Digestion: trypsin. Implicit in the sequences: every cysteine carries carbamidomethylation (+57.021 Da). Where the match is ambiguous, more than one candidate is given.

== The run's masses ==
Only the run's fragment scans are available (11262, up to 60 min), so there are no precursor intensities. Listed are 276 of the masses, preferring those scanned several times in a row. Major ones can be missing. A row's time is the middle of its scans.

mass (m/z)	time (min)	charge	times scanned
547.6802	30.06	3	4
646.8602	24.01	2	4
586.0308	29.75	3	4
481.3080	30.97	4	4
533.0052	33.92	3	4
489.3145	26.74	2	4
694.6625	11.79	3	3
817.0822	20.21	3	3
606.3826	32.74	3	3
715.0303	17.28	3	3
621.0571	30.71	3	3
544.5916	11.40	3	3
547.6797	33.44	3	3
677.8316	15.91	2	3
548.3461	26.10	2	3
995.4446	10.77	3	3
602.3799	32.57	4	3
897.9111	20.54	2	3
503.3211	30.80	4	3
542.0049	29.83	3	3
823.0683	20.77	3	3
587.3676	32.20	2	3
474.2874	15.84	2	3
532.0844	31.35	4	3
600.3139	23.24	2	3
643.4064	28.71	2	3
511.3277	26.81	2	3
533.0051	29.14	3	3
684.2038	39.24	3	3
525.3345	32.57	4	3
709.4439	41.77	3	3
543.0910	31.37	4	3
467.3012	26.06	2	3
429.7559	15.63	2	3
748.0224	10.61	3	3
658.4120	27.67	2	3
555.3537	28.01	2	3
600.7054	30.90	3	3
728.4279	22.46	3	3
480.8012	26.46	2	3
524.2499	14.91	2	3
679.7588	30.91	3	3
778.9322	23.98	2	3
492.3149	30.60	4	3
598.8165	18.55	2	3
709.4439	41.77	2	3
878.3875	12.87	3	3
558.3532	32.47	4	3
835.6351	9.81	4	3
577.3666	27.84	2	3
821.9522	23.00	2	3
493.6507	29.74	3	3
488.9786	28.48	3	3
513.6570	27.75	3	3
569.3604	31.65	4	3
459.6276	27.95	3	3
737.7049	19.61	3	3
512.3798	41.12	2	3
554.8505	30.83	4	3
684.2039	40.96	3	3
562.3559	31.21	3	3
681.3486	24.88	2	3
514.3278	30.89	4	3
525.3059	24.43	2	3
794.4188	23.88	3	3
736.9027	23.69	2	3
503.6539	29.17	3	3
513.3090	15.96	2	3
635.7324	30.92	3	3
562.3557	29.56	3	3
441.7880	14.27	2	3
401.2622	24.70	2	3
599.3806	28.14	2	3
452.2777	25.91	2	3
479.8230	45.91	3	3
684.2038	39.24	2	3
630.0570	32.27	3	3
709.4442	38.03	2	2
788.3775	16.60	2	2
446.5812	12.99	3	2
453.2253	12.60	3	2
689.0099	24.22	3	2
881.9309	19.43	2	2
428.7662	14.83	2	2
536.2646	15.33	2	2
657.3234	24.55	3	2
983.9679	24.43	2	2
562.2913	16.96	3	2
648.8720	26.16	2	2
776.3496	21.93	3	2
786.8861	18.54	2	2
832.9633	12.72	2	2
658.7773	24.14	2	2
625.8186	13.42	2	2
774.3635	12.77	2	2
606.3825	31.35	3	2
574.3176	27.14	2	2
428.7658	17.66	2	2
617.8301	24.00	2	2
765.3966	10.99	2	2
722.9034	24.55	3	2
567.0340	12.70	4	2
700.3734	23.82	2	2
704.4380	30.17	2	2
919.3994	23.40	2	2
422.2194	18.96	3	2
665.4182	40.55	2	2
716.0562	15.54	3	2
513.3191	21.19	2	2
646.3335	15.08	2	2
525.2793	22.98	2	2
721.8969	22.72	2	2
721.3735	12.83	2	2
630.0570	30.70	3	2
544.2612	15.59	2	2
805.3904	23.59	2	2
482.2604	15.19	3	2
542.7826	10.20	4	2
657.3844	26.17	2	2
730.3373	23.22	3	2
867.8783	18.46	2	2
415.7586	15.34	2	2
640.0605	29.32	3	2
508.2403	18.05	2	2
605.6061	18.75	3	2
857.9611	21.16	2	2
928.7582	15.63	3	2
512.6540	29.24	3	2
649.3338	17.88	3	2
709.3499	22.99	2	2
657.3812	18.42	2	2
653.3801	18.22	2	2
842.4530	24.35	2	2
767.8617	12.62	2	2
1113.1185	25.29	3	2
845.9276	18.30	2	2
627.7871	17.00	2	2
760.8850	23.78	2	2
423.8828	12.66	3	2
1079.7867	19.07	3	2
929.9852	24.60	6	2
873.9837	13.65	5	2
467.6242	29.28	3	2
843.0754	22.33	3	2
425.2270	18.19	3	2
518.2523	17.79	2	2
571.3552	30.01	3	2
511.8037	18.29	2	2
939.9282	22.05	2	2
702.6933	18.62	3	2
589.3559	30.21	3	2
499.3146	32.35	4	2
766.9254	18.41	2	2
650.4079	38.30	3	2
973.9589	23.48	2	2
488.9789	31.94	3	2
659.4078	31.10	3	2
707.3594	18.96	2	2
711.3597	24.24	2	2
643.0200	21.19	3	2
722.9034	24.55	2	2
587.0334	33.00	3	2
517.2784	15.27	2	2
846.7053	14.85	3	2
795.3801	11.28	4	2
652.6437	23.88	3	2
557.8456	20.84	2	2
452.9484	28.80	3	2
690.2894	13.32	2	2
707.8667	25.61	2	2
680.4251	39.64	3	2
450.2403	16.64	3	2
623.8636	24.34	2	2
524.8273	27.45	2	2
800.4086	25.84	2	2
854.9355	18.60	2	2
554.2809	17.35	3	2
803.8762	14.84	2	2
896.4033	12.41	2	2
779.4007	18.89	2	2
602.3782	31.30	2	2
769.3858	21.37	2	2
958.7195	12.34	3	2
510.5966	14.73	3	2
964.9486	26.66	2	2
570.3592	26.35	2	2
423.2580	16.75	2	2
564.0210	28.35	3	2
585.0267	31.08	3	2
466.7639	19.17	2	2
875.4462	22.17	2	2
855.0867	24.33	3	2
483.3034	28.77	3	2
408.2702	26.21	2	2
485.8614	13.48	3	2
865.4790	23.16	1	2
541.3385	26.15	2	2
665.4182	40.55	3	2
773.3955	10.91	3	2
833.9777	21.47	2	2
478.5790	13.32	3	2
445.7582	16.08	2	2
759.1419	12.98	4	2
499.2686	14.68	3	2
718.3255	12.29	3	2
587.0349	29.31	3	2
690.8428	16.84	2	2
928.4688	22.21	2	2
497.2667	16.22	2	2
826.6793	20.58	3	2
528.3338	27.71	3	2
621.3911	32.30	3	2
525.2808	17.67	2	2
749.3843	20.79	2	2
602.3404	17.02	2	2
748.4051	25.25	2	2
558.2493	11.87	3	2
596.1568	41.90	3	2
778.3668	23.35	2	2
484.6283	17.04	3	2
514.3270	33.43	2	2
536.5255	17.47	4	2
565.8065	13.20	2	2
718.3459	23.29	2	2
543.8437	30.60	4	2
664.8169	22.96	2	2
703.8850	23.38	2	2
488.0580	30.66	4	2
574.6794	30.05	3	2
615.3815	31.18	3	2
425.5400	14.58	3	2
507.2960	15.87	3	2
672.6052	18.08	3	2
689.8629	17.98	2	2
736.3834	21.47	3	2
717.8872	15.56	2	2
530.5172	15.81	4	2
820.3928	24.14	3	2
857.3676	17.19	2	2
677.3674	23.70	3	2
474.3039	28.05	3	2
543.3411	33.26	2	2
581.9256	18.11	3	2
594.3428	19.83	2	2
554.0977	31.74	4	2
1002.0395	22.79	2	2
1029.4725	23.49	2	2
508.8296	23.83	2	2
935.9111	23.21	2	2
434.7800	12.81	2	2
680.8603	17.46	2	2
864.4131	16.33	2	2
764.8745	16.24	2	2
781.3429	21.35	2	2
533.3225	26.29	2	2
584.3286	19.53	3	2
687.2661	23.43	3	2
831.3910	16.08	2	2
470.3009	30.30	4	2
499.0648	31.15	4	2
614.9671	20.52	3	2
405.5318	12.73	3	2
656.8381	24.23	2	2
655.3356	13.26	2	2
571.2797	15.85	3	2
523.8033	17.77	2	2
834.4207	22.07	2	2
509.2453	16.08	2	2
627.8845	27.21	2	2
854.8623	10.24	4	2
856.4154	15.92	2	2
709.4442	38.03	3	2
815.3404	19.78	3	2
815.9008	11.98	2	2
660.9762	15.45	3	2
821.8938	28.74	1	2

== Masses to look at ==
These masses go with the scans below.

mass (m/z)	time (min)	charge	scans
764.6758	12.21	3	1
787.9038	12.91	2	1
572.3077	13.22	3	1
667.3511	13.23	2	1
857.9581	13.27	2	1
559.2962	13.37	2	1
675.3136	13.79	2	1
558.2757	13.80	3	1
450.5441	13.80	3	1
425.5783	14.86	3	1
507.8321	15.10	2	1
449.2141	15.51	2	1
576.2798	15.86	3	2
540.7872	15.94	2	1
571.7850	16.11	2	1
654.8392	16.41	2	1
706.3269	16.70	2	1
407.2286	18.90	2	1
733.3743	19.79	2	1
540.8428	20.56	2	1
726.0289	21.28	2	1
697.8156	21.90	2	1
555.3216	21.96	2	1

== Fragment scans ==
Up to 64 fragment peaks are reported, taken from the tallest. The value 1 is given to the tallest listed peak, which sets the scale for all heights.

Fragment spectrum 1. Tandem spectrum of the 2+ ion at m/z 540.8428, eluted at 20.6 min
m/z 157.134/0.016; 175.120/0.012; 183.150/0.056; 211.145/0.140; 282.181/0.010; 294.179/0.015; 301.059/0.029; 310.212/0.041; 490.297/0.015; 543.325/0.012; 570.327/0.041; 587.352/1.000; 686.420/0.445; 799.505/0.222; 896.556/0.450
Annotated peaks:
| m/z | ion |
|---|---|
| 175.120 | y1 +R |
| 490.297 | y4 +TLT |
| 587.352 | y5 +P |
| 294.179 | y5++ |
| 686.420 | y6 +V |
| 799.505 | y7 +L |
| 896.556 | y8 +P |
| 282.181 | b3 +ALP |
| 570.327 | y5-NH3 |
| 157.134 | a2 |
| 183.150 | int LP-CO |
| 211.145 | int LP |
| 310.212 | int PLV |
Putative peptide: ALPLVPTLTR (prob. 99%)

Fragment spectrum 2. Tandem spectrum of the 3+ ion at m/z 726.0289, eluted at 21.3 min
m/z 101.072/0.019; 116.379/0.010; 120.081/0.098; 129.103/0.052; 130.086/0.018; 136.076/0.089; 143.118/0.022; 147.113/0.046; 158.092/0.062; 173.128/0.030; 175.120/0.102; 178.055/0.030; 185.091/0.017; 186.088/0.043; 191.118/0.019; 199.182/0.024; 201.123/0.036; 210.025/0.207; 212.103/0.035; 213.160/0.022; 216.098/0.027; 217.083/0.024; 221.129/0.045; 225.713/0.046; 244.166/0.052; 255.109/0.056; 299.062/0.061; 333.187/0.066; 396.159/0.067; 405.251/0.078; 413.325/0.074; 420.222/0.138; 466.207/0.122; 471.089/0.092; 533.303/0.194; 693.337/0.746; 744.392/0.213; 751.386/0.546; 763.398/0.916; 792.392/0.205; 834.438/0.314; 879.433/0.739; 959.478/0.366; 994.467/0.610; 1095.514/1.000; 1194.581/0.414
Annotated peaks:
| m/z | ion |
|---|---|
| 175.120 | y1 +R |
| 333.187 | y3 +SA |
| 420.222 | y4 +S |
| 533.303 | y5 +L |
| 693.337 | y6 +C |
| 879.433 | y8 +SV |
| 994.467 | y9 +D |
| 1095.514 | y10 +T |
| 1194.581 | y11 +V |
| 751.386 | y14++ +PPL |
| 186.088 | b2 +NA |
| 834.438 | y16-H2O++ |
| 255.109 | b3-H2O |
| 158.092 | a2 |
| 173.128 | int VT-CO |
| 185.091 | int SP |
| 201.123 | int VT |
| 213.160 | int LV |
| 217.083 | int TD |
| 405.251 | int PPPL |
| 120.081 | F immonium |
Putative peptide: NASFASPPPLVTDSVCLSSAR (prob. 99%)

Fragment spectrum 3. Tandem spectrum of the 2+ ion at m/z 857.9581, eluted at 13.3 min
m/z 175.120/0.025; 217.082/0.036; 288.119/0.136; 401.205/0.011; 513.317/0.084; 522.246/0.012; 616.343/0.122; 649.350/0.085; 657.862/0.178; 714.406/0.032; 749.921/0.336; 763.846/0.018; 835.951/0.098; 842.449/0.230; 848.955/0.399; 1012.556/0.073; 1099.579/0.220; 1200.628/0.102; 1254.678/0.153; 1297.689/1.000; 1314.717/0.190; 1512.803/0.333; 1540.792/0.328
Annotated peaks:
| m/z | ion |
|---|---|
| 175.120 | y1 +R |
| 616.343 | y6 |
| 1314.717 | y13 |
| 657.862 | y13++ |
| 714.406 | y14++ +L |
| 749.921 | y15++ +A |
| 217.082 | b2 +SE |
| 288.119 | b3 +A |
| 401.205 | b4 +L |
| 1099.579 | b11 |
| 1540.792 | b16 |
| 842.449 | y8-NH3 |
| 1012.556 | y10-NH3 |
| 1200.628 | y12-NH3 |
| 1297.689 | y13-NH3 |
| 649.350 | y13-NH3++ |
| 1512.803 | a16 |
| 848.955 | precursor-H2O++ |
Putative peptide: SEALPTSAVSRPSSAVR (prob. 90%)

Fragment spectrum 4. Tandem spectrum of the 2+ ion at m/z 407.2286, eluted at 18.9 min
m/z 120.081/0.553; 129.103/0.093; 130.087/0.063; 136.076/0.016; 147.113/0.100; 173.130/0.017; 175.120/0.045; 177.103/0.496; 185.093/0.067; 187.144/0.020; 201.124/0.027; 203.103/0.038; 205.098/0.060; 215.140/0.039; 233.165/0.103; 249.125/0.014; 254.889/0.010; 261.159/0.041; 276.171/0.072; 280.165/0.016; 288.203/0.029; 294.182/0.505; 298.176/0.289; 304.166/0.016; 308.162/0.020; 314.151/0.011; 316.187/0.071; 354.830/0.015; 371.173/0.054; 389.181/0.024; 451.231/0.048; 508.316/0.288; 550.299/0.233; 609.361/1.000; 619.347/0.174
Annotated peaks:
| m/z | ion |
|---|---|
| 147.113 | y1 +K |
| 294.182 | y2 +F |
| 508.316 | y4 +TL |
| 609.361 | y5 +T |
| 205.098 | b2 +GF |
| 129.103 | y1-H2O |
| 130.087 | y1-NH3 |
| 276.171 | y2-H2O |
| 389.181 | b4-H2O |
| 177.103 | a2 |
| 185.093 | int TT-H2O |
| 187.144 | int TL-CO |
| 203.103 | int TT |
| 215.140 | int TL |
| 233.165 | int LF-CO |
| 249.125 | int FT |
| 261.159 | int LF |
| 298.176 | int TTL-H2O |
| 316.187 | int TTL |
| 120.081 | F immonium |
Putative peptide: GFTTLFK (prob. 70%) or anything else (prob. 30%)

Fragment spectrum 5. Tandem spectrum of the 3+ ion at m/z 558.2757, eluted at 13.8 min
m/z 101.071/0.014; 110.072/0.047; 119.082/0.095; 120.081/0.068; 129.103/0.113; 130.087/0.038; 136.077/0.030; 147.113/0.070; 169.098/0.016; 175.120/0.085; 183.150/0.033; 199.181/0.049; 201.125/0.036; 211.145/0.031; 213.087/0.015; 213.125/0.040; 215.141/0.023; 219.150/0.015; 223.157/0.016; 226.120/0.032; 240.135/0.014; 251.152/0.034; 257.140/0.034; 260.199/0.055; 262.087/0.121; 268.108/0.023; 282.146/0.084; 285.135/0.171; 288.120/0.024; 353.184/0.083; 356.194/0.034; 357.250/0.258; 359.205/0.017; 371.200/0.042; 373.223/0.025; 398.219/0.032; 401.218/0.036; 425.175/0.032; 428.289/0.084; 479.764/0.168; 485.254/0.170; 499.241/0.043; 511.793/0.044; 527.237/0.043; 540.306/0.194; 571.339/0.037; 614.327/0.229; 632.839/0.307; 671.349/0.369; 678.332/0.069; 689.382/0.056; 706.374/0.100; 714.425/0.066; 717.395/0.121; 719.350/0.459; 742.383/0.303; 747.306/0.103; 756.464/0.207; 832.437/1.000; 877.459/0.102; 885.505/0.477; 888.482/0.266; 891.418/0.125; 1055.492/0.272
Annotated peaks:
| m/z | ion |
|---|---|
| 147.113 | y1 +K |
| 260.199 | y2 +L |
| 357.250 | y3 +P |
| 428.289 | y4 +A |
| 756.464 | y7 +TVQ |
| 885.505 | y8 +E |
| 511.793 | y9++ +H |
| 540.306 | y10++ +G |
| 632.839 | y13++ +GGA |
| 706.374 | y14++ +F |
| 262.087 | b2 +TC |
| 129.103 | y1-H2O |
| 130.087 | y1-NH3 |
| 101.071 | Q immonium |
| 110.072 | H immonium |
| 120.081 | F immonium |
Putative peptide: TCFGGAGHETVQAPLK (prob. 99%)

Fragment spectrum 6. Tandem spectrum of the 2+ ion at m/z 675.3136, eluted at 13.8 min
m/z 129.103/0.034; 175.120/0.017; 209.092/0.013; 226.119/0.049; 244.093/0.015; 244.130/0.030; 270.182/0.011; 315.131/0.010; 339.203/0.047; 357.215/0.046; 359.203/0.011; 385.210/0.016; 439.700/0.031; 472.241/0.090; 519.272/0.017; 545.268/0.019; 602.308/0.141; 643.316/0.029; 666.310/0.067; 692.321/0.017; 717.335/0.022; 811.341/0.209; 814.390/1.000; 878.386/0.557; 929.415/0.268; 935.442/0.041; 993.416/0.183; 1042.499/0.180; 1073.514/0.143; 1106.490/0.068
Annotated peaks:
| m/z | ion |
|---|---|
| 175.120 | y1 +R |
| 519.272 | y4 +ALC |
| 666.310 | y5 +M[Oxidation] |
| 878.386 | y7 +PD |
| 439.700 | y7++ |
| 993.416 | y8 +D |
| 1106.490 | y9 +L |
| 244.130 | b2 +DK |
| 357.215 | b3 +L |
| 472.241 | b4 +D |
| 602.308 | y5-CH4SO |
| 717.335 | y6-CH4SO |
| 814.390 | y7-CH4SO |
| 929.415 | y8-CH4SO |
| 1042.499 | y9-CH4SO |
| 226.119 | b2-H2O |
| 339.203 | b3-H2O |
| 643.316 | precursor-CH4SO++ |
Putative peptide: DKLDPDM[Oxidation]ALCR (prob. 99%)

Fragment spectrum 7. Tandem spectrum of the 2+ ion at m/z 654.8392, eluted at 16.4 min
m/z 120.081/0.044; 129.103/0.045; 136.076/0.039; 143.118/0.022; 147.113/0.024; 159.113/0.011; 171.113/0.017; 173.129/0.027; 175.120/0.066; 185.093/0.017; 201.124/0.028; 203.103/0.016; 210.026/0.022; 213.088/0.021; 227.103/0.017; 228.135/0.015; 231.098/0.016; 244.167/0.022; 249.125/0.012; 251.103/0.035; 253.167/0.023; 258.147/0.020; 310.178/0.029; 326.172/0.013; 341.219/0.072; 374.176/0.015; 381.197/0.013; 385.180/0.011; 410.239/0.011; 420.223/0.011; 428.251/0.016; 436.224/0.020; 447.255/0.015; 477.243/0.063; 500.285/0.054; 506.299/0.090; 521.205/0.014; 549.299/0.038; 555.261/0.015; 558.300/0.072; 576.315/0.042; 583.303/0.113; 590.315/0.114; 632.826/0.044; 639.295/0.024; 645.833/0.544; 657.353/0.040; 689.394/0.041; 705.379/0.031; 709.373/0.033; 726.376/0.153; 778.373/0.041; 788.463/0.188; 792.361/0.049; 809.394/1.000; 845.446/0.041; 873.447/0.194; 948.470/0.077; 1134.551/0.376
Annotated peaks:
| m/z | ion |
|---|---|
| 175.120 | y1 +R |
| 436.224 | y3 +FN |
| 583.303 | y4 +F |
| 809.394 | y6 +PE |
| 590.315 | y9++ +TLR |
| 231.098 | b2 +ET |
| 500.285 | b4 +LR |
| 726.376 | b6 +PE |
| 873.447 | b7 +F |
| 1134.551 | b9 +FN |
| 792.361 | y6-NH3 |
| 948.470 | y7-NH3 |
| 213.088 | b2-H2O |
| 326.172 | b3-H2O |
| 203.103 | a2 |
| 845.446 | a7 |
| 645.833 | precursor-H2O++ |
| 227.103 | int PE |
| 120.081 | F immonium |
Putative peptide: ETLRPEFFNR (prob. 99%)

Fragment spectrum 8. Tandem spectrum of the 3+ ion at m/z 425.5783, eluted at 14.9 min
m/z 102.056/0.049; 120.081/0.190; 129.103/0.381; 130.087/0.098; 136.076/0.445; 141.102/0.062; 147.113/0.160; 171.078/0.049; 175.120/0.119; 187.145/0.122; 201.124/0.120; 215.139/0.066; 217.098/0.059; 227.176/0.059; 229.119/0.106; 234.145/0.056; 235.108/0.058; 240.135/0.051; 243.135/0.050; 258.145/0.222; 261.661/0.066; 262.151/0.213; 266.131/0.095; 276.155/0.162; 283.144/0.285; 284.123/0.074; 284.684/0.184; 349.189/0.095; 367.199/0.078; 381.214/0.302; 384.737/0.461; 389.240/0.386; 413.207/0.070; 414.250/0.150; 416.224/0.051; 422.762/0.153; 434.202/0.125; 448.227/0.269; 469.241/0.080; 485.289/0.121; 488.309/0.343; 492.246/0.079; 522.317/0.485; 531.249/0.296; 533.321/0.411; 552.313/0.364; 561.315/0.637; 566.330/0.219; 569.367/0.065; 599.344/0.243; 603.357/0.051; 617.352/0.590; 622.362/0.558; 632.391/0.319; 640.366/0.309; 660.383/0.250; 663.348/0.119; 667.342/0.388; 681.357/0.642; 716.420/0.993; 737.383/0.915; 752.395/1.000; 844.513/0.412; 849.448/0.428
Annotated peaks:
| m/z | ion |
|---|---|
| 147.113 | y1 +K |
| 276.155 | y2 +E |
| 389.240 | y3 +L |
| 488.309 | y4 +V |
| 617.352 | y5 +E |
| 716.420 | y6 +V |
| 844.513 | y7 +K |
| 422.762 | y7++ |
| 129.103 | y1-H2O |
| 130.087 | y1-NH3 |
| 258.145 | y2-H2O |
| 599.344 | y5-H2O |
| 414.250 | y7-NH3++ |
| 413.207 | b4-H2O |
| 640.366 | b6-H2O |
| 102.056 | a1 |
Putative peptide: ESTIKVEVLEK (prob. 99%)

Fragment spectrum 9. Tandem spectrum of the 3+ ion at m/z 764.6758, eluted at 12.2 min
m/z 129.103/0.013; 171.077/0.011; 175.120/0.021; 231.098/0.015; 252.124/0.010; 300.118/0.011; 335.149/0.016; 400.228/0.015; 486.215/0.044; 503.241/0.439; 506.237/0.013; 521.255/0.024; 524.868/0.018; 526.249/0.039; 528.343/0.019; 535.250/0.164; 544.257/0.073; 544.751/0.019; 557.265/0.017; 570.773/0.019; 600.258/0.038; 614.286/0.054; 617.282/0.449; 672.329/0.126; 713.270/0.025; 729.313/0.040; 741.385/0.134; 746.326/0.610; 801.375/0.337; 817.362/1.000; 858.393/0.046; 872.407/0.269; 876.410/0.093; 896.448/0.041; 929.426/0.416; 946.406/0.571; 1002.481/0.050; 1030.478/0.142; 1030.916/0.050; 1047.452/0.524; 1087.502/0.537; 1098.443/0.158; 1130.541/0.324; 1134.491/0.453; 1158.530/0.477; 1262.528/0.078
Annotated peaks:
| m/z | ion |
|---|---|
| 175.120 | y1 +R |
| 335.149 | y2 +C |
| 503.241 | y4 +PA |
| 252.124 | y4++ |
| 617.282 | y5 +N |
| 746.326 | y6 +E |
| 817.362 | y7 +A |
| 946.406 | y8 +E |
| 1047.452 | y9 +T |
| 1134.491 | y10 +S |
| 1262.528 | y12 +GA |
| 672.329 | b6 |
| 801.375 | b7 +E |
| 872.407 | b8 +A |
| 929.426 | b9 +G |
| 1030.478 | b10 +T |
| 1087.502 | b11 +G |
| 544.257 | b11++ |
| 1158.530 | b12 +A |
| 486.215 | y4-NH3 |
| 600.258 | y5-NH3 |
| 535.250 | b11-H2O++ |
| 570.773 | b12-H2O++ |
| 614.286 | b13-H2O++ |
| 1002.481 | a10 |
| 1130.541 | a12 |
| 231.098 | int TE |
Putative peptide: SLDRAEEAGTGASTEAENPACR (prob. 99%)

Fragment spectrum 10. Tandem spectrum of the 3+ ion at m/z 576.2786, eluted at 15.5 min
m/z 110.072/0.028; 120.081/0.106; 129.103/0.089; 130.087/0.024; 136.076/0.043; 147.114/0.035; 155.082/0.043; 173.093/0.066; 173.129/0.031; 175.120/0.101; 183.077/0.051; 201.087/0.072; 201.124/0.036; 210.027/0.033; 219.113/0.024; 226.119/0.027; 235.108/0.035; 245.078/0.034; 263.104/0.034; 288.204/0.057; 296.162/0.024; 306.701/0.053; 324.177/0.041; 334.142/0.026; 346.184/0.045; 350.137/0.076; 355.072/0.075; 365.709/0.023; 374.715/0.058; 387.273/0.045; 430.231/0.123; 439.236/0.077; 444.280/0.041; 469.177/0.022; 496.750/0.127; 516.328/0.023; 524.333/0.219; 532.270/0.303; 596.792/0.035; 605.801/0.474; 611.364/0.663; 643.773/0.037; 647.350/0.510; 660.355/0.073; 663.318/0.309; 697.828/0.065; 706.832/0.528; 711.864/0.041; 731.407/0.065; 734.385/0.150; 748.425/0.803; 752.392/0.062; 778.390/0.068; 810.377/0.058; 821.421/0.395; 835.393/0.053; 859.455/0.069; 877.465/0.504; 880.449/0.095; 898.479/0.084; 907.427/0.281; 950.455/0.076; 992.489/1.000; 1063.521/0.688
Annotated peaks:
| m/z | ion |
|---|---|
| 175.120 | y1 +R |
| 288.204 | y2 +L |
| 387.273 | y3 +V |
| 524.333 | y4 +H |
| 611.364 | y5 +S |
| 748.425 | y6 +H |
| 374.715 | y6++ |
| 877.465 | y7 +E |
| 439.236 | y7++ |
| 992.489 | y8 +D |
| 496.750 | y8++ |
| 1063.521 | y9 +A |
| 532.270 | y9++ |
| 605.801 | y10++ +F |
| 663.318 | y11++ +D |
| 706.832 | y12++ +S |
| 201.087 | b2 +EA |
| 365.709 | y6-H2O++ |
| 859.455 | y7-H2O |
| 430.231 | y7-H2O++ |
| 596.792 | y10-H2O++ |
| 697.828 | y12-H2O++ |
| 183.077 | b2-H2O |
| 296.162 | b3-H2O |
| 173.093 | a2 |
| 173.129 | int IS-CO |
| 201.124 | int IS |
| 219.113 | int FA |
| 235.108 | int DF-CO |
| 245.078 | int DE |
| 263.104 | int DF |
| 334.142 | int DFA |
| 350.137 | int SDF |
| 110.072 | H immonium |
| 120.081 | F immonium |
Putative peptide: EAISDFADEHSHVLR isolated at M+1 (prob. 99%)

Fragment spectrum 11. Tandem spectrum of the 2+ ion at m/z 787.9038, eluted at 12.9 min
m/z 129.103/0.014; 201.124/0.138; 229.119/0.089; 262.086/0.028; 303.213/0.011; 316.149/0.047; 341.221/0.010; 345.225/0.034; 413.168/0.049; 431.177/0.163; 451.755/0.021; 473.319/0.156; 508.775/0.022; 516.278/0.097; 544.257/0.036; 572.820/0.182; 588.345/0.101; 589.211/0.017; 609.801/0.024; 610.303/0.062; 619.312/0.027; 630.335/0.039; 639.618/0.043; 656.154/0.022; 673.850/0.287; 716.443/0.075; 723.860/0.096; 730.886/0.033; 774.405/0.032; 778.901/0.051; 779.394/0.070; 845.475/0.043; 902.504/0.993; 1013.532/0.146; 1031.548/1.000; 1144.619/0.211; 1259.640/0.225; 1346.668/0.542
Annotated peaks:
| m/z | ion |
|---|---|
| 303.213 | y2 +RK |
| 473.319 | y4 +GI |
| 588.345 | y5 +D |
| 716.443 | y6 +K |
| 845.475 | y7 +E |
| 902.504 | y8 +G |
| 451.755 | y8++ |
| 1031.548 | y9 +E |
| 516.278 | y9++ |
| 1144.619 | y10 +I |
| 572.820 | y10++ |
| 1259.640 | y11 +D |
| 630.335 | y11++ |
| 1346.668 | y12 +S |
| 673.850 | y12++ |
| 229.119 | b2 +DI |
| 316.149 | b3 +S |
| 431.177 | b4 +D |
| 544.257 | b5 +I |
| 129.103 | y1-H2O |
| 1013.532 | y9-H2O |
| 413.168 | b4-H2O |
| 201.124 | a2 |
| 778.901 | precursor-H2O++ |
| 779.394 | precursor-NH3++ |
Putative peptide: DISDIEGEKDGIRK (prob. 99%)

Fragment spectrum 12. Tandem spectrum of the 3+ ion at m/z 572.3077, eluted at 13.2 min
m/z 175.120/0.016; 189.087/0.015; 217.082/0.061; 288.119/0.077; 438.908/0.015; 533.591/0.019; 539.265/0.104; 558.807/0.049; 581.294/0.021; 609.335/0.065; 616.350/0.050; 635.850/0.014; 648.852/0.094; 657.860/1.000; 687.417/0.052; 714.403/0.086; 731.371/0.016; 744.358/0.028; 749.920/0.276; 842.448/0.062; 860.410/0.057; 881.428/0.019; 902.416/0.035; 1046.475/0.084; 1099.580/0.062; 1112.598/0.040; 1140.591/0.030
The same neutral mass as scan 3, in a different charge state and at about the same time. Recurring here: scan 3's b2, b3, b11, y1, y6, y13++, y14++ and y15++.
Annotated peaks:
| m/z | ion |
|---|---|
| 175.120 | y1 +R |
| 616.350 | y6 |
| 558.807 | y11++ |
| 609.335 | y12++ +T |
| 657.860 | y13++ +P |
| 714.403 | y14++ +L |
| 749.920 | y15++ +A |
| 217.082 | b2 +SE |
| 288.119 | b3 +A |
| 1099.580 | b11 |
| 842.448 | y8-NH3 |
| 648.852 | y13-H2O++ |
| 581.294 | b6-H2O |
| 189.087 | a2 |
Putative peptide: SEALPTSAVSRPSSAVR (prob. 90%)

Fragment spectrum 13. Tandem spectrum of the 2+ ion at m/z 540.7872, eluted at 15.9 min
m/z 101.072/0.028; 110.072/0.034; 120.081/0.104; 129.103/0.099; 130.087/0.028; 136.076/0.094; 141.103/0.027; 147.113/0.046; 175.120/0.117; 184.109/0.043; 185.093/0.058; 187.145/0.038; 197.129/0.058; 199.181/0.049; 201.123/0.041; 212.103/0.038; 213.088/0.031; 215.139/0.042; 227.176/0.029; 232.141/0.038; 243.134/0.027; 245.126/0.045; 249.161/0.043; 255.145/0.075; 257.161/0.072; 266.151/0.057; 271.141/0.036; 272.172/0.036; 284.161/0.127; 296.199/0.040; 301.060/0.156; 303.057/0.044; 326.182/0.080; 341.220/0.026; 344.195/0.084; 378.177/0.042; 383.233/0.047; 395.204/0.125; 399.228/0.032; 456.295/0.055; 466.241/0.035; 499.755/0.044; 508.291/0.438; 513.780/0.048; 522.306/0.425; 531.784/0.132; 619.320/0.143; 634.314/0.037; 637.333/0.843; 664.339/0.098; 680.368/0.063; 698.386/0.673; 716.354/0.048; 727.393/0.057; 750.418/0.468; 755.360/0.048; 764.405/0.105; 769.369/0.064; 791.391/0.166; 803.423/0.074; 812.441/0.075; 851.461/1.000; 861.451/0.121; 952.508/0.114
Annotated peaks:
| m/z | ion |
|---|---|
| 175.120 | y1 +R |
| 232.141 | y2 +G |
| 395.204 | y3 +Y |
| 508.291 | y4 +L |
| 637.333 | y5 +E |
| 750.418 | y6 +L |
| 851.461 | y7 +T |
| 952.508 | y8 +T |
| 378.177 | y3-NH3 |
| 619.320 | y5-H2O |
| 212.103 | b2-H2O |
| 213.088 | b2-NH3 |
| 101.072 | a1 |
| 531.784 | precursor-H2O++ |
| 187.145 | int TL-CO |
| 197.129 | int TL-H2O |
| 215.139 | int TL |
| 243.134 | int LE |
| 136.076 | Y immonium |
Putative peptide: QTTLELYGR (prob. 99%)

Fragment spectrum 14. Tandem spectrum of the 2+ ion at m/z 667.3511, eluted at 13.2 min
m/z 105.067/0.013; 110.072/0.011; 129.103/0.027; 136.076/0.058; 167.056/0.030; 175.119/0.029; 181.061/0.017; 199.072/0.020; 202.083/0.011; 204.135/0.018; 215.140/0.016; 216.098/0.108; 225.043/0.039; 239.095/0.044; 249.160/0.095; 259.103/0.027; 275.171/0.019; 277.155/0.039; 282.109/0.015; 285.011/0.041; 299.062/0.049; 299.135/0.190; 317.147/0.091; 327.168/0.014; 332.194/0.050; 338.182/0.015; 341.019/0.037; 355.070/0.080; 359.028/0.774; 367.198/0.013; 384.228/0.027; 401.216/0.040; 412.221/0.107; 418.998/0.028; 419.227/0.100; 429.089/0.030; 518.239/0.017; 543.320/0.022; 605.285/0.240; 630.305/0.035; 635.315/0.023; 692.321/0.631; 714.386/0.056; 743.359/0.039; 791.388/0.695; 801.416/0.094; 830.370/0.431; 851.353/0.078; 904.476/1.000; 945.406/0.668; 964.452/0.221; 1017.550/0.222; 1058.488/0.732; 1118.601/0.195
Annotated peaks:
| m/z | ion |
|---|---|
| 204.135 | y2 +GK |
| 275.171 | y3 +A |
| 332.194 | y4 +G |
| 419.227 | y5 +S |
| 605.285 | y7 +GE |
| 692.321 | y8 +S |
| 791.388 | y9 +V |
| 904.476 | y10 +I |
| 1017.550 | y11 +I |
| 1118.601 | y12 +T |
| 216.098 | b2 +SQ |
| 317.147 | b3 +T |
| 543.320 | b5 +II |
| 129.103 | y1-H2O |
| 401.216 | y5-H2O |
| 199.072 | b2-NH3 |
| 299.135 | b3-H2O |
| 412.221 | b4-H2O |
| 215.140 | int TI |
Putative peptide: SQTIIVSGESGAGK (prob. 99%)

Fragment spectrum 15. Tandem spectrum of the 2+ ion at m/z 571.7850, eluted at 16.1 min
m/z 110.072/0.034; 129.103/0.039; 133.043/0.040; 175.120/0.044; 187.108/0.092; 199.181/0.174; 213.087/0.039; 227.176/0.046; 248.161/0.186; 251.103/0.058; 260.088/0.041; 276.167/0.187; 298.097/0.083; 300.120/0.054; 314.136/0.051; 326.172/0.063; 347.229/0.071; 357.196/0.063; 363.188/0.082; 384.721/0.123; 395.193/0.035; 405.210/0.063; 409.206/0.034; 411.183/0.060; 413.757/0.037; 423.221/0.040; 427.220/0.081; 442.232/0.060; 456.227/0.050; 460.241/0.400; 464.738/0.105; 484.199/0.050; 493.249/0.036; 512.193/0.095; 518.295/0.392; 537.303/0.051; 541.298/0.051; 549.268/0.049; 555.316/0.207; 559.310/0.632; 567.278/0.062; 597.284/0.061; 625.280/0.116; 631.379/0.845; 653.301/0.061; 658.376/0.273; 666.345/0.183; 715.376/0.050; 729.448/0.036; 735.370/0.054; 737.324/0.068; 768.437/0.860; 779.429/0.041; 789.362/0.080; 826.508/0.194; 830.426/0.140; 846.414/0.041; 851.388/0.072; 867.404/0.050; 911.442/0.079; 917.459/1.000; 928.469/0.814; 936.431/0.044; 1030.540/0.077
Annotated peaks:
| m/z | ion |
|---|---|
| 175.120 | y1 +R |
| 276.167 | y2 +T |
| 405.210 | y3 +E |
| 518.295 | y4 +L |
| 631.379 | y5 +L |
| 768.437 | y6 +H |
| 384.721 | y6++ |
| 928.469 | y7 +C |
| 464.738 | y7++ |
| 512.193 | b4 |
| 625.280 | b5 +L |
| 867.404 | b7 +LE |
| 911.442 | y7-NH3 |
| 456.227 | y7-NH3++ |
| 187.108 | a2 |
| 484.199 | a4 |
| 597.284 | a5 |
| 199.181 | int LL-CO |
| 227.176 | int LL |
| 298.097 | int CH |
| 411.183 | int CHL |
| 110.072 | H immonium |
| 133.043 | C(cam) immonium |
Putative peptide: DVCHLLETR (prob. 99%)

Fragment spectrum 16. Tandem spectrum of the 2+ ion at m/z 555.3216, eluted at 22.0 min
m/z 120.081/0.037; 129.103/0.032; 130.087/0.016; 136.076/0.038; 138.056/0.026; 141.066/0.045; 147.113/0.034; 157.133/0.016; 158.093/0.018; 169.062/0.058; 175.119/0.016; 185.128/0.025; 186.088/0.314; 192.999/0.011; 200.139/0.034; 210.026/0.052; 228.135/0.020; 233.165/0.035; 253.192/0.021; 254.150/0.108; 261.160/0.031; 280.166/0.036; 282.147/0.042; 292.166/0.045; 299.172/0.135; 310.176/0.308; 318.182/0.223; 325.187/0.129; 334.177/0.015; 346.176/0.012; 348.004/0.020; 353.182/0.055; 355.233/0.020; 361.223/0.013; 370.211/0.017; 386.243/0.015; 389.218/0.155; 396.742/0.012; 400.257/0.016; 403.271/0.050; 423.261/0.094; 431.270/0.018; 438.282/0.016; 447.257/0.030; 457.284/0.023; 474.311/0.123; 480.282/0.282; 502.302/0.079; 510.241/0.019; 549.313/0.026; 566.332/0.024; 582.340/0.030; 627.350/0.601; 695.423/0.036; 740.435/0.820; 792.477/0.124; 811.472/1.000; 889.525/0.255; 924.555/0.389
Annotated peaks:
| m/z | ion |
|---|---|
| 147.113 | y1 +K |
| 310.176 | y2 +Y |
| 423.261 | y3 +L |
| 480.282 | y4 +G |
| 627.350 | y5 +F |
| 740.435 | y6 +L |
| 811.472 | y7 +A |
| 924.555 | y8 +L |
| 186.088 | b2 +AN |
| 299.172 | b3 +L |
| 370.211 | b4 +A |
| 129.103 | y1-H2O |
| 130.087 | y1-NH3 |
| 292.166 | y2-H2O |
| 169.062 | b2-NH3 |
| 282.147 | b3-NH3 |
| 353.182 | b4-NH3 |
| 158.093 | a2 |
| 157.133 | int LA-CO |
| 185.128 | int LA |
| 200.139 | int NL-CO |
| 228.135 | int NL |
| 233.165 | int LF-CO |
| 261.160 | int LF |
| 318.182 | int LFG |
| 334.177 | int GLY |
| 389.218 | int ALFG |
| 120.081 | F immonium |
| 136.076 | Y immonium |
Putative peptide: ANLALFGLYK (prob. 99%)

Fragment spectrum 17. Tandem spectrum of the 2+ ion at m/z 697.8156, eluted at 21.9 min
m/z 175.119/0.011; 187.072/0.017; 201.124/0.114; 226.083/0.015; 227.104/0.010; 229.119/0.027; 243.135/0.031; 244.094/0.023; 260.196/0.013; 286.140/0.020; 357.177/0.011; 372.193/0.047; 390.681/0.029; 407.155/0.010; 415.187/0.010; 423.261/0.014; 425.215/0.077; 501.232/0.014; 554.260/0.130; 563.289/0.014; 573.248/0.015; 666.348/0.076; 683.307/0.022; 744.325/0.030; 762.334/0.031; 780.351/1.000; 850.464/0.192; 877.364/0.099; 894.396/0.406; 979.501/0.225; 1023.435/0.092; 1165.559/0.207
Annotated peaks:
| m/z | ion |
|---|---|
| 175.119 | y1 +R |
| 425.215 | y3 +YS |
| 554.260 | y4 +E |
| 683.307 | y5 +E |
| 780.351 | y6 +P |
| 390.681 | y6++ |
| 894.396 | y7 +N |
| 1023.435 | y8 +E |
| 372.193 | b3 +[Gln->pyro-Glu]-QFL |
| 501.232 | b4 +E |
| 762.334 | y6-H2O |
| 877.364 | y7-NH3 |
| 226.083 | int EN-H2O |
| 227.104 | int PE |
| 243.135 | int LE |
| 244.094 | int EN |
| 357.177 | int LEN |
Putative peptide: [Gln->pyro-Glu]-QFLENPEEYSR (prob. 99%)
Probably mixed in: DLGEEALNEYLK, 2+, precursor 697.35. Ions: b2 229.119, y2 260.196, b3 286.140, y3 423.261, y5 666.348, y7 850.464

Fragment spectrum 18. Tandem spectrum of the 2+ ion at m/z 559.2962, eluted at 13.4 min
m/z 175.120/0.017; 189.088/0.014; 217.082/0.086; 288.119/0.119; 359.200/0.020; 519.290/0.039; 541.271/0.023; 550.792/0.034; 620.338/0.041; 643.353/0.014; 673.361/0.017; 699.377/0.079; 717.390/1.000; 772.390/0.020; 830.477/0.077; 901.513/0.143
Relative to scan 12, this peptide measures about 597.32 Da lighter. Recurring here: that scan's b2, b3 and y1. Shifted by that mass, divided by the ion's charge: that scan's y13++ to 359.200 (y7++ here).
Annotated peaks:
| m/z | ion |
|---|---|
| 175.120 | y1 +R |
| 519.290 | y5 |
| 620.338 | y6 +T |
| 717.390 | y7 +P |
| 359.200 | y7++ |
| 830.477 | y8 +L |
| 901.513 | y9 +A |
| 217.082 | b2 +SE |
| 288.119 | b3 +A |
| 699.377 | y7-H2O |
| 189.088 | a2 |
Putative peptide: SEALPTSAVSR (prob. 99%)

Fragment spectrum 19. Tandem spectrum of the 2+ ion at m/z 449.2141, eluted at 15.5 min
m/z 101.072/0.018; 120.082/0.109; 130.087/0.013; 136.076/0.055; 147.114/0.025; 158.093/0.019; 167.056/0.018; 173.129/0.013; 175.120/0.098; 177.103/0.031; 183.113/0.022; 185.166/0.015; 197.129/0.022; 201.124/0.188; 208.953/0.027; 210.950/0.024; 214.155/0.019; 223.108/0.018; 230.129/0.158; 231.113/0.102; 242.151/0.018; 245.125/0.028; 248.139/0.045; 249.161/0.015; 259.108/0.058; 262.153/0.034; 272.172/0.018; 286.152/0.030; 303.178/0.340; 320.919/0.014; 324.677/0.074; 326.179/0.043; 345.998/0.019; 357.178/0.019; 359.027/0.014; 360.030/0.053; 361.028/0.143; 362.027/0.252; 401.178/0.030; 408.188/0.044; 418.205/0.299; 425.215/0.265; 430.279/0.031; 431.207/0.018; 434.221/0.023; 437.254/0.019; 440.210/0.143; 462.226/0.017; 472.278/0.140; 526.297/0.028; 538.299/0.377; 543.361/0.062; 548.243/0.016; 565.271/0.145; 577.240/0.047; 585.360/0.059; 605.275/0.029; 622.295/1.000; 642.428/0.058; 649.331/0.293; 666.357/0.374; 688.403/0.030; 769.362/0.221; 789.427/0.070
Annotated peaks:
| m/z | ion |
|---|---|
| 175.120 | y1 +R |
| 303.178 | y3 +GA |
| 418.205 | y4 +D |
| 565.271 | y5 +F |
| 622.295 | y6 +G |
| 769.362 | y7 +F |
| 158.093 | y1-NH3 |
| 286.152 | y3-NH3 |
| 401.178 | y4-NH3 |
| 548.243 | y5-NH3 |
| 259.108 | b2-NH3 |
| 577.240 | b5-H2O |
| 101.072 | a1 |
| 248.139 | a2 |
| 440.210 | precursor-H2O++ |
| 120.082 | F immonium |
Putative peptide: QFGFDGAR (prob. 99%)

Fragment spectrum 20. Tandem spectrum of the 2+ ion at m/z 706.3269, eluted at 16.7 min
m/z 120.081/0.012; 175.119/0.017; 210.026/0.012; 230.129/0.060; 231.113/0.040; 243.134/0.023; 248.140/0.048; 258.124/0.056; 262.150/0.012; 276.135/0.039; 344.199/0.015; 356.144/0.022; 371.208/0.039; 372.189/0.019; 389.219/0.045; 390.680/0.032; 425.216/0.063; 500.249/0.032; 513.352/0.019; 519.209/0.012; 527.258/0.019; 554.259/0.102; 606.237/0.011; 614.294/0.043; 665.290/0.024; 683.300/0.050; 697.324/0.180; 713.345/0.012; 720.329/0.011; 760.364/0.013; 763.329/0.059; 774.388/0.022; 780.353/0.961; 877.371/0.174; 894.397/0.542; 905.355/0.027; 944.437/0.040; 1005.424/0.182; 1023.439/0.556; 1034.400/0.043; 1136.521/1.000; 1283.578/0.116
Compared with scan 17, this peptide measures about 17.02 Da heavier. The peaks in common include scan 17's y1, y3, y4, y5, y6, y6++, y7 and y8. Moved by the same mass: that scan's b3 to 389.219.
Annotated peaks:
| m/z | ion |
|---|---|
| 175.119 | y1 +R |
| 262.150 | y2 +S |
| 425.216 | y3 +Y |
| 554.259 | y4 +E |
| 683.300 | y5 +E |
| 780.353 | y6 +P |
| 390.680 | y6++ |
| 894.397 | y7 +N |
| 1023.439 | y8 +E |
| 1136.521 | y9 +L |
| 276.135 | b2 +QF |
| 389.219 | b3 +L |
| 665.290 | y5-H2O |
| 763.329 | y6-NH3 |
| 877.371 | y7-NH3 |
| 1005.424 | y8-H2O |
| 258.124 | b2-H2O |
| 371.208 | b3-H2O |
| 372.189 | b3-NH3 |
| 500.249 | b4-H2O |
| 614.294 | b5-H2O |
| 248.140 | a2 |
| 697.324 | precursor-H2O++ |
| 243.134 | int LE |
| 356.144 | int PEE |
| 519.209 | int PEEY |
| 606.237 | int PEEYS |
| 120.081 | F immonium |
Putative peptide: QFLENPEEYSR (prob. 99%)

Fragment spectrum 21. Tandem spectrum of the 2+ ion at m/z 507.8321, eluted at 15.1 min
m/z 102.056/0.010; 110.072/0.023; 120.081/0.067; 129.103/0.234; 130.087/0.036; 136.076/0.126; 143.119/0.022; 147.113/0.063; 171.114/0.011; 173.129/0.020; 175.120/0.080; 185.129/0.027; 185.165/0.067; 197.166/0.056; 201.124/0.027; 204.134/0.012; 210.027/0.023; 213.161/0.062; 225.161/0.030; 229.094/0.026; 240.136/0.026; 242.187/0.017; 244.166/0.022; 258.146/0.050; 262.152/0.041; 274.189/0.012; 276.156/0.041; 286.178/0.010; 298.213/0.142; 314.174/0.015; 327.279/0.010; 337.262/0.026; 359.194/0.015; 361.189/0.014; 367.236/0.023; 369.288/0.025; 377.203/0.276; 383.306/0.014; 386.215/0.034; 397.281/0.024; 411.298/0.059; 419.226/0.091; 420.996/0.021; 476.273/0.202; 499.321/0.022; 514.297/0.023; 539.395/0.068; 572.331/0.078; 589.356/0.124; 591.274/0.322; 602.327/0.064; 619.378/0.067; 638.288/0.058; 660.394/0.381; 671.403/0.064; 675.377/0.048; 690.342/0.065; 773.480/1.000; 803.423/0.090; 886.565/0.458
Annotated peaks:
| m/z | ion |
|---|---|
| 147.113 | y1 +K |
| 276.156 | y2 +E |
| 377.203 | y3 +T |
| 476.273 | y4 +V |
| 589.356 | y5 +L |
| 660.394 | y6 +A |
| 773.480 | y7 +L |
| 886.565 | y8 +L |
| 242.187 | b2 +KL |
| 539.395 | b5 +LAL |
| 129.103 | y1-H2O |
| 130.087 | y1-NH3 |
| 258.146 | y2-H2O |
| 359.194 | y3-H2O |
| 572.331 | y5-NH3 |
| 286.178 | y5-H2O++ |
| 225.161 | b2-NH3 |
| 337.262 | b3-H2O |
| 327.279 | a3 |
| 499.321 | precursor-NH3++ |
| 173.129 | int VT-CO |
| 185.129 | int LA |
| 185.165 | int LV-CO |
| 201.124 | int VT |
| 213.161 | int LV |
| 298.213 | int LLA |
| 397.281 | int LALV |
| 411.298 | int LLAL |
| 102.056 | E immonium |
Putative peptide: KLLALVTEK (prob. 99%)

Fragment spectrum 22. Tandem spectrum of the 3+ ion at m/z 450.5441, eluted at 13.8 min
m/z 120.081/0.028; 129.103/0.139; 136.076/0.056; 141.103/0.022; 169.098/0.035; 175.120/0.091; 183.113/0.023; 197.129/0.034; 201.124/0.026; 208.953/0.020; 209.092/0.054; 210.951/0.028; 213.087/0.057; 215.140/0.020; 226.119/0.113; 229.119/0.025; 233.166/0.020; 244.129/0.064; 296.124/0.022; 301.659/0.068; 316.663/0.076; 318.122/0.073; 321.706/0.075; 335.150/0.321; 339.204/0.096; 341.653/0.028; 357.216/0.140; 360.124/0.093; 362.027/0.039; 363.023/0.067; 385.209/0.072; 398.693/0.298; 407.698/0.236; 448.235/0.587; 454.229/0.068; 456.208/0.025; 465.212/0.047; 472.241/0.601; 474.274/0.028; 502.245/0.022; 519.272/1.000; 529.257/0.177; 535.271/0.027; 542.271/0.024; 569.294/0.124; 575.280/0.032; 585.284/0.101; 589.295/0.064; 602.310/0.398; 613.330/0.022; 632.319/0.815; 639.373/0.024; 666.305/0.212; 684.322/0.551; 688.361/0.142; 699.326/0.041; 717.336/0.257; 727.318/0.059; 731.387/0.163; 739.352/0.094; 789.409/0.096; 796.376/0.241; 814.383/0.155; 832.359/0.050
The same neutral mass as scan 6, in a different charge state and at about the same time. Recurring here: that scan's b2, b3, b4, y1, y4 and y5.
Annotated peaks:
| m/z | ion |
|---|---|
| 175.120 | y1 +R |
| 335.150 | y2 +C |
| 448.235 | y3 +L |
| 519.272 | y4 +A |
| 666.305 | y5 +M[Oxidation] |
| 244.129 | b2 +DK |
| 357.216 | b3 +L |
| 472.241 | b4 +D |
| 569.294 | b5 +P |
| 684.322 | b6 +D |
| 318.122 | y2-NH3 |
| 502.245 | y4-NH3 |
| 602.310 | y5-CH4SO |
| 717.336 | y6-CH4SO |
| 226.119 | b2-H2O |
| 339.204 | b3-H2O |
| 454.229 | b4-H2O |
| 201.124 | int LD-CO |
| 213.087 | int DP |
| 229.119 | int LD |
| 360.124 | int PDM[Oxidation] |
Putative peptide: DKLDPDM[Oxidation]ALCR (prob. 99%)

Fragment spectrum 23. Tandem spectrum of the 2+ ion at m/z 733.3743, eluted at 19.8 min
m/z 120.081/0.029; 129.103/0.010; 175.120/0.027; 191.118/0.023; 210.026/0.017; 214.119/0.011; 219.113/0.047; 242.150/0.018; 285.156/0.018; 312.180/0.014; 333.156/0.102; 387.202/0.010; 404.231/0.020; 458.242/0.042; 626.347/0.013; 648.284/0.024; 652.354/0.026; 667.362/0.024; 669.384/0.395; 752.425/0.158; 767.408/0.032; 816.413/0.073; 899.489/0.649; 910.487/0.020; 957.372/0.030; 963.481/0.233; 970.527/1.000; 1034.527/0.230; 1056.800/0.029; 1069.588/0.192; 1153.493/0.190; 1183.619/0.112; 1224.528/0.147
Annotated peaks:
| m/z | ion |
|---|---|
| 175.120 | y1 +R |
| 312.180 | y2 +H |
| 669.384 | y5 +PLF |
| 816.413 | y6 +M[Oxidation] |
| 963.481 | y7 +F |
| 1034.527 | y8 +A |
| 219.113 | b2 +FA |
| 333.156 | b3 +N |
| 652.354 | y5-NH3 |
| 752.425 | y6-CH4SO |
| 899.489 | y7-CH4SO |
| 970.527 | y8-CH4SO |
| 191.118 | a2 |
| 285.156 | int ANV |
| 120.081 | F immonium |
Putative peptide: FANVAFM[Oxidation]PLFHR (prob. 99%)

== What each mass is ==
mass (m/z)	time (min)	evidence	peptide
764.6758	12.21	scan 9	SLDRAEEAGTGASTEAENPACR
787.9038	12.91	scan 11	DISDIEGEKDGIRK
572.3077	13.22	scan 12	SEALPTSAVSRPSSAVR
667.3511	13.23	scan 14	SQTIIVSGESGAGK
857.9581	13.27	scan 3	SEALPTSAVSRPSSAVR
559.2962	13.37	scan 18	SEALPTSAVSR
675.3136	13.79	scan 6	DKLDPDM[Oxidation]ALCR
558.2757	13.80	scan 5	TCFGGAGHETVQAPLK
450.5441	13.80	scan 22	DKLDPDM[Oxidation]ALCR
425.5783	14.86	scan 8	ESTIKVEVLEK
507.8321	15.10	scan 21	KLLALVTEK
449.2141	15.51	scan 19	QFGFDGAR
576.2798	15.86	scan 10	EAISDFADEHSHVLR isolated at M+1
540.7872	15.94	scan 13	QTTLELYGR
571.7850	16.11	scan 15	DVCHLLETR
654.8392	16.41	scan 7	ETLRPEFFNR
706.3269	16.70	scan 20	QFLENPEEYSR
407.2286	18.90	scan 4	GFTTLFK (uncertain)
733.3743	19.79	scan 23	FANVAFM[Oxidation]PLFHR
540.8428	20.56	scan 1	ALPLVPTLTR
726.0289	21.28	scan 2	NASFASPPPLVTDSVCLSSAR
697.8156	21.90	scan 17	[Gln->pyro-Glu]-QFLENPEEYSR
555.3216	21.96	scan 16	ANLALFGLYK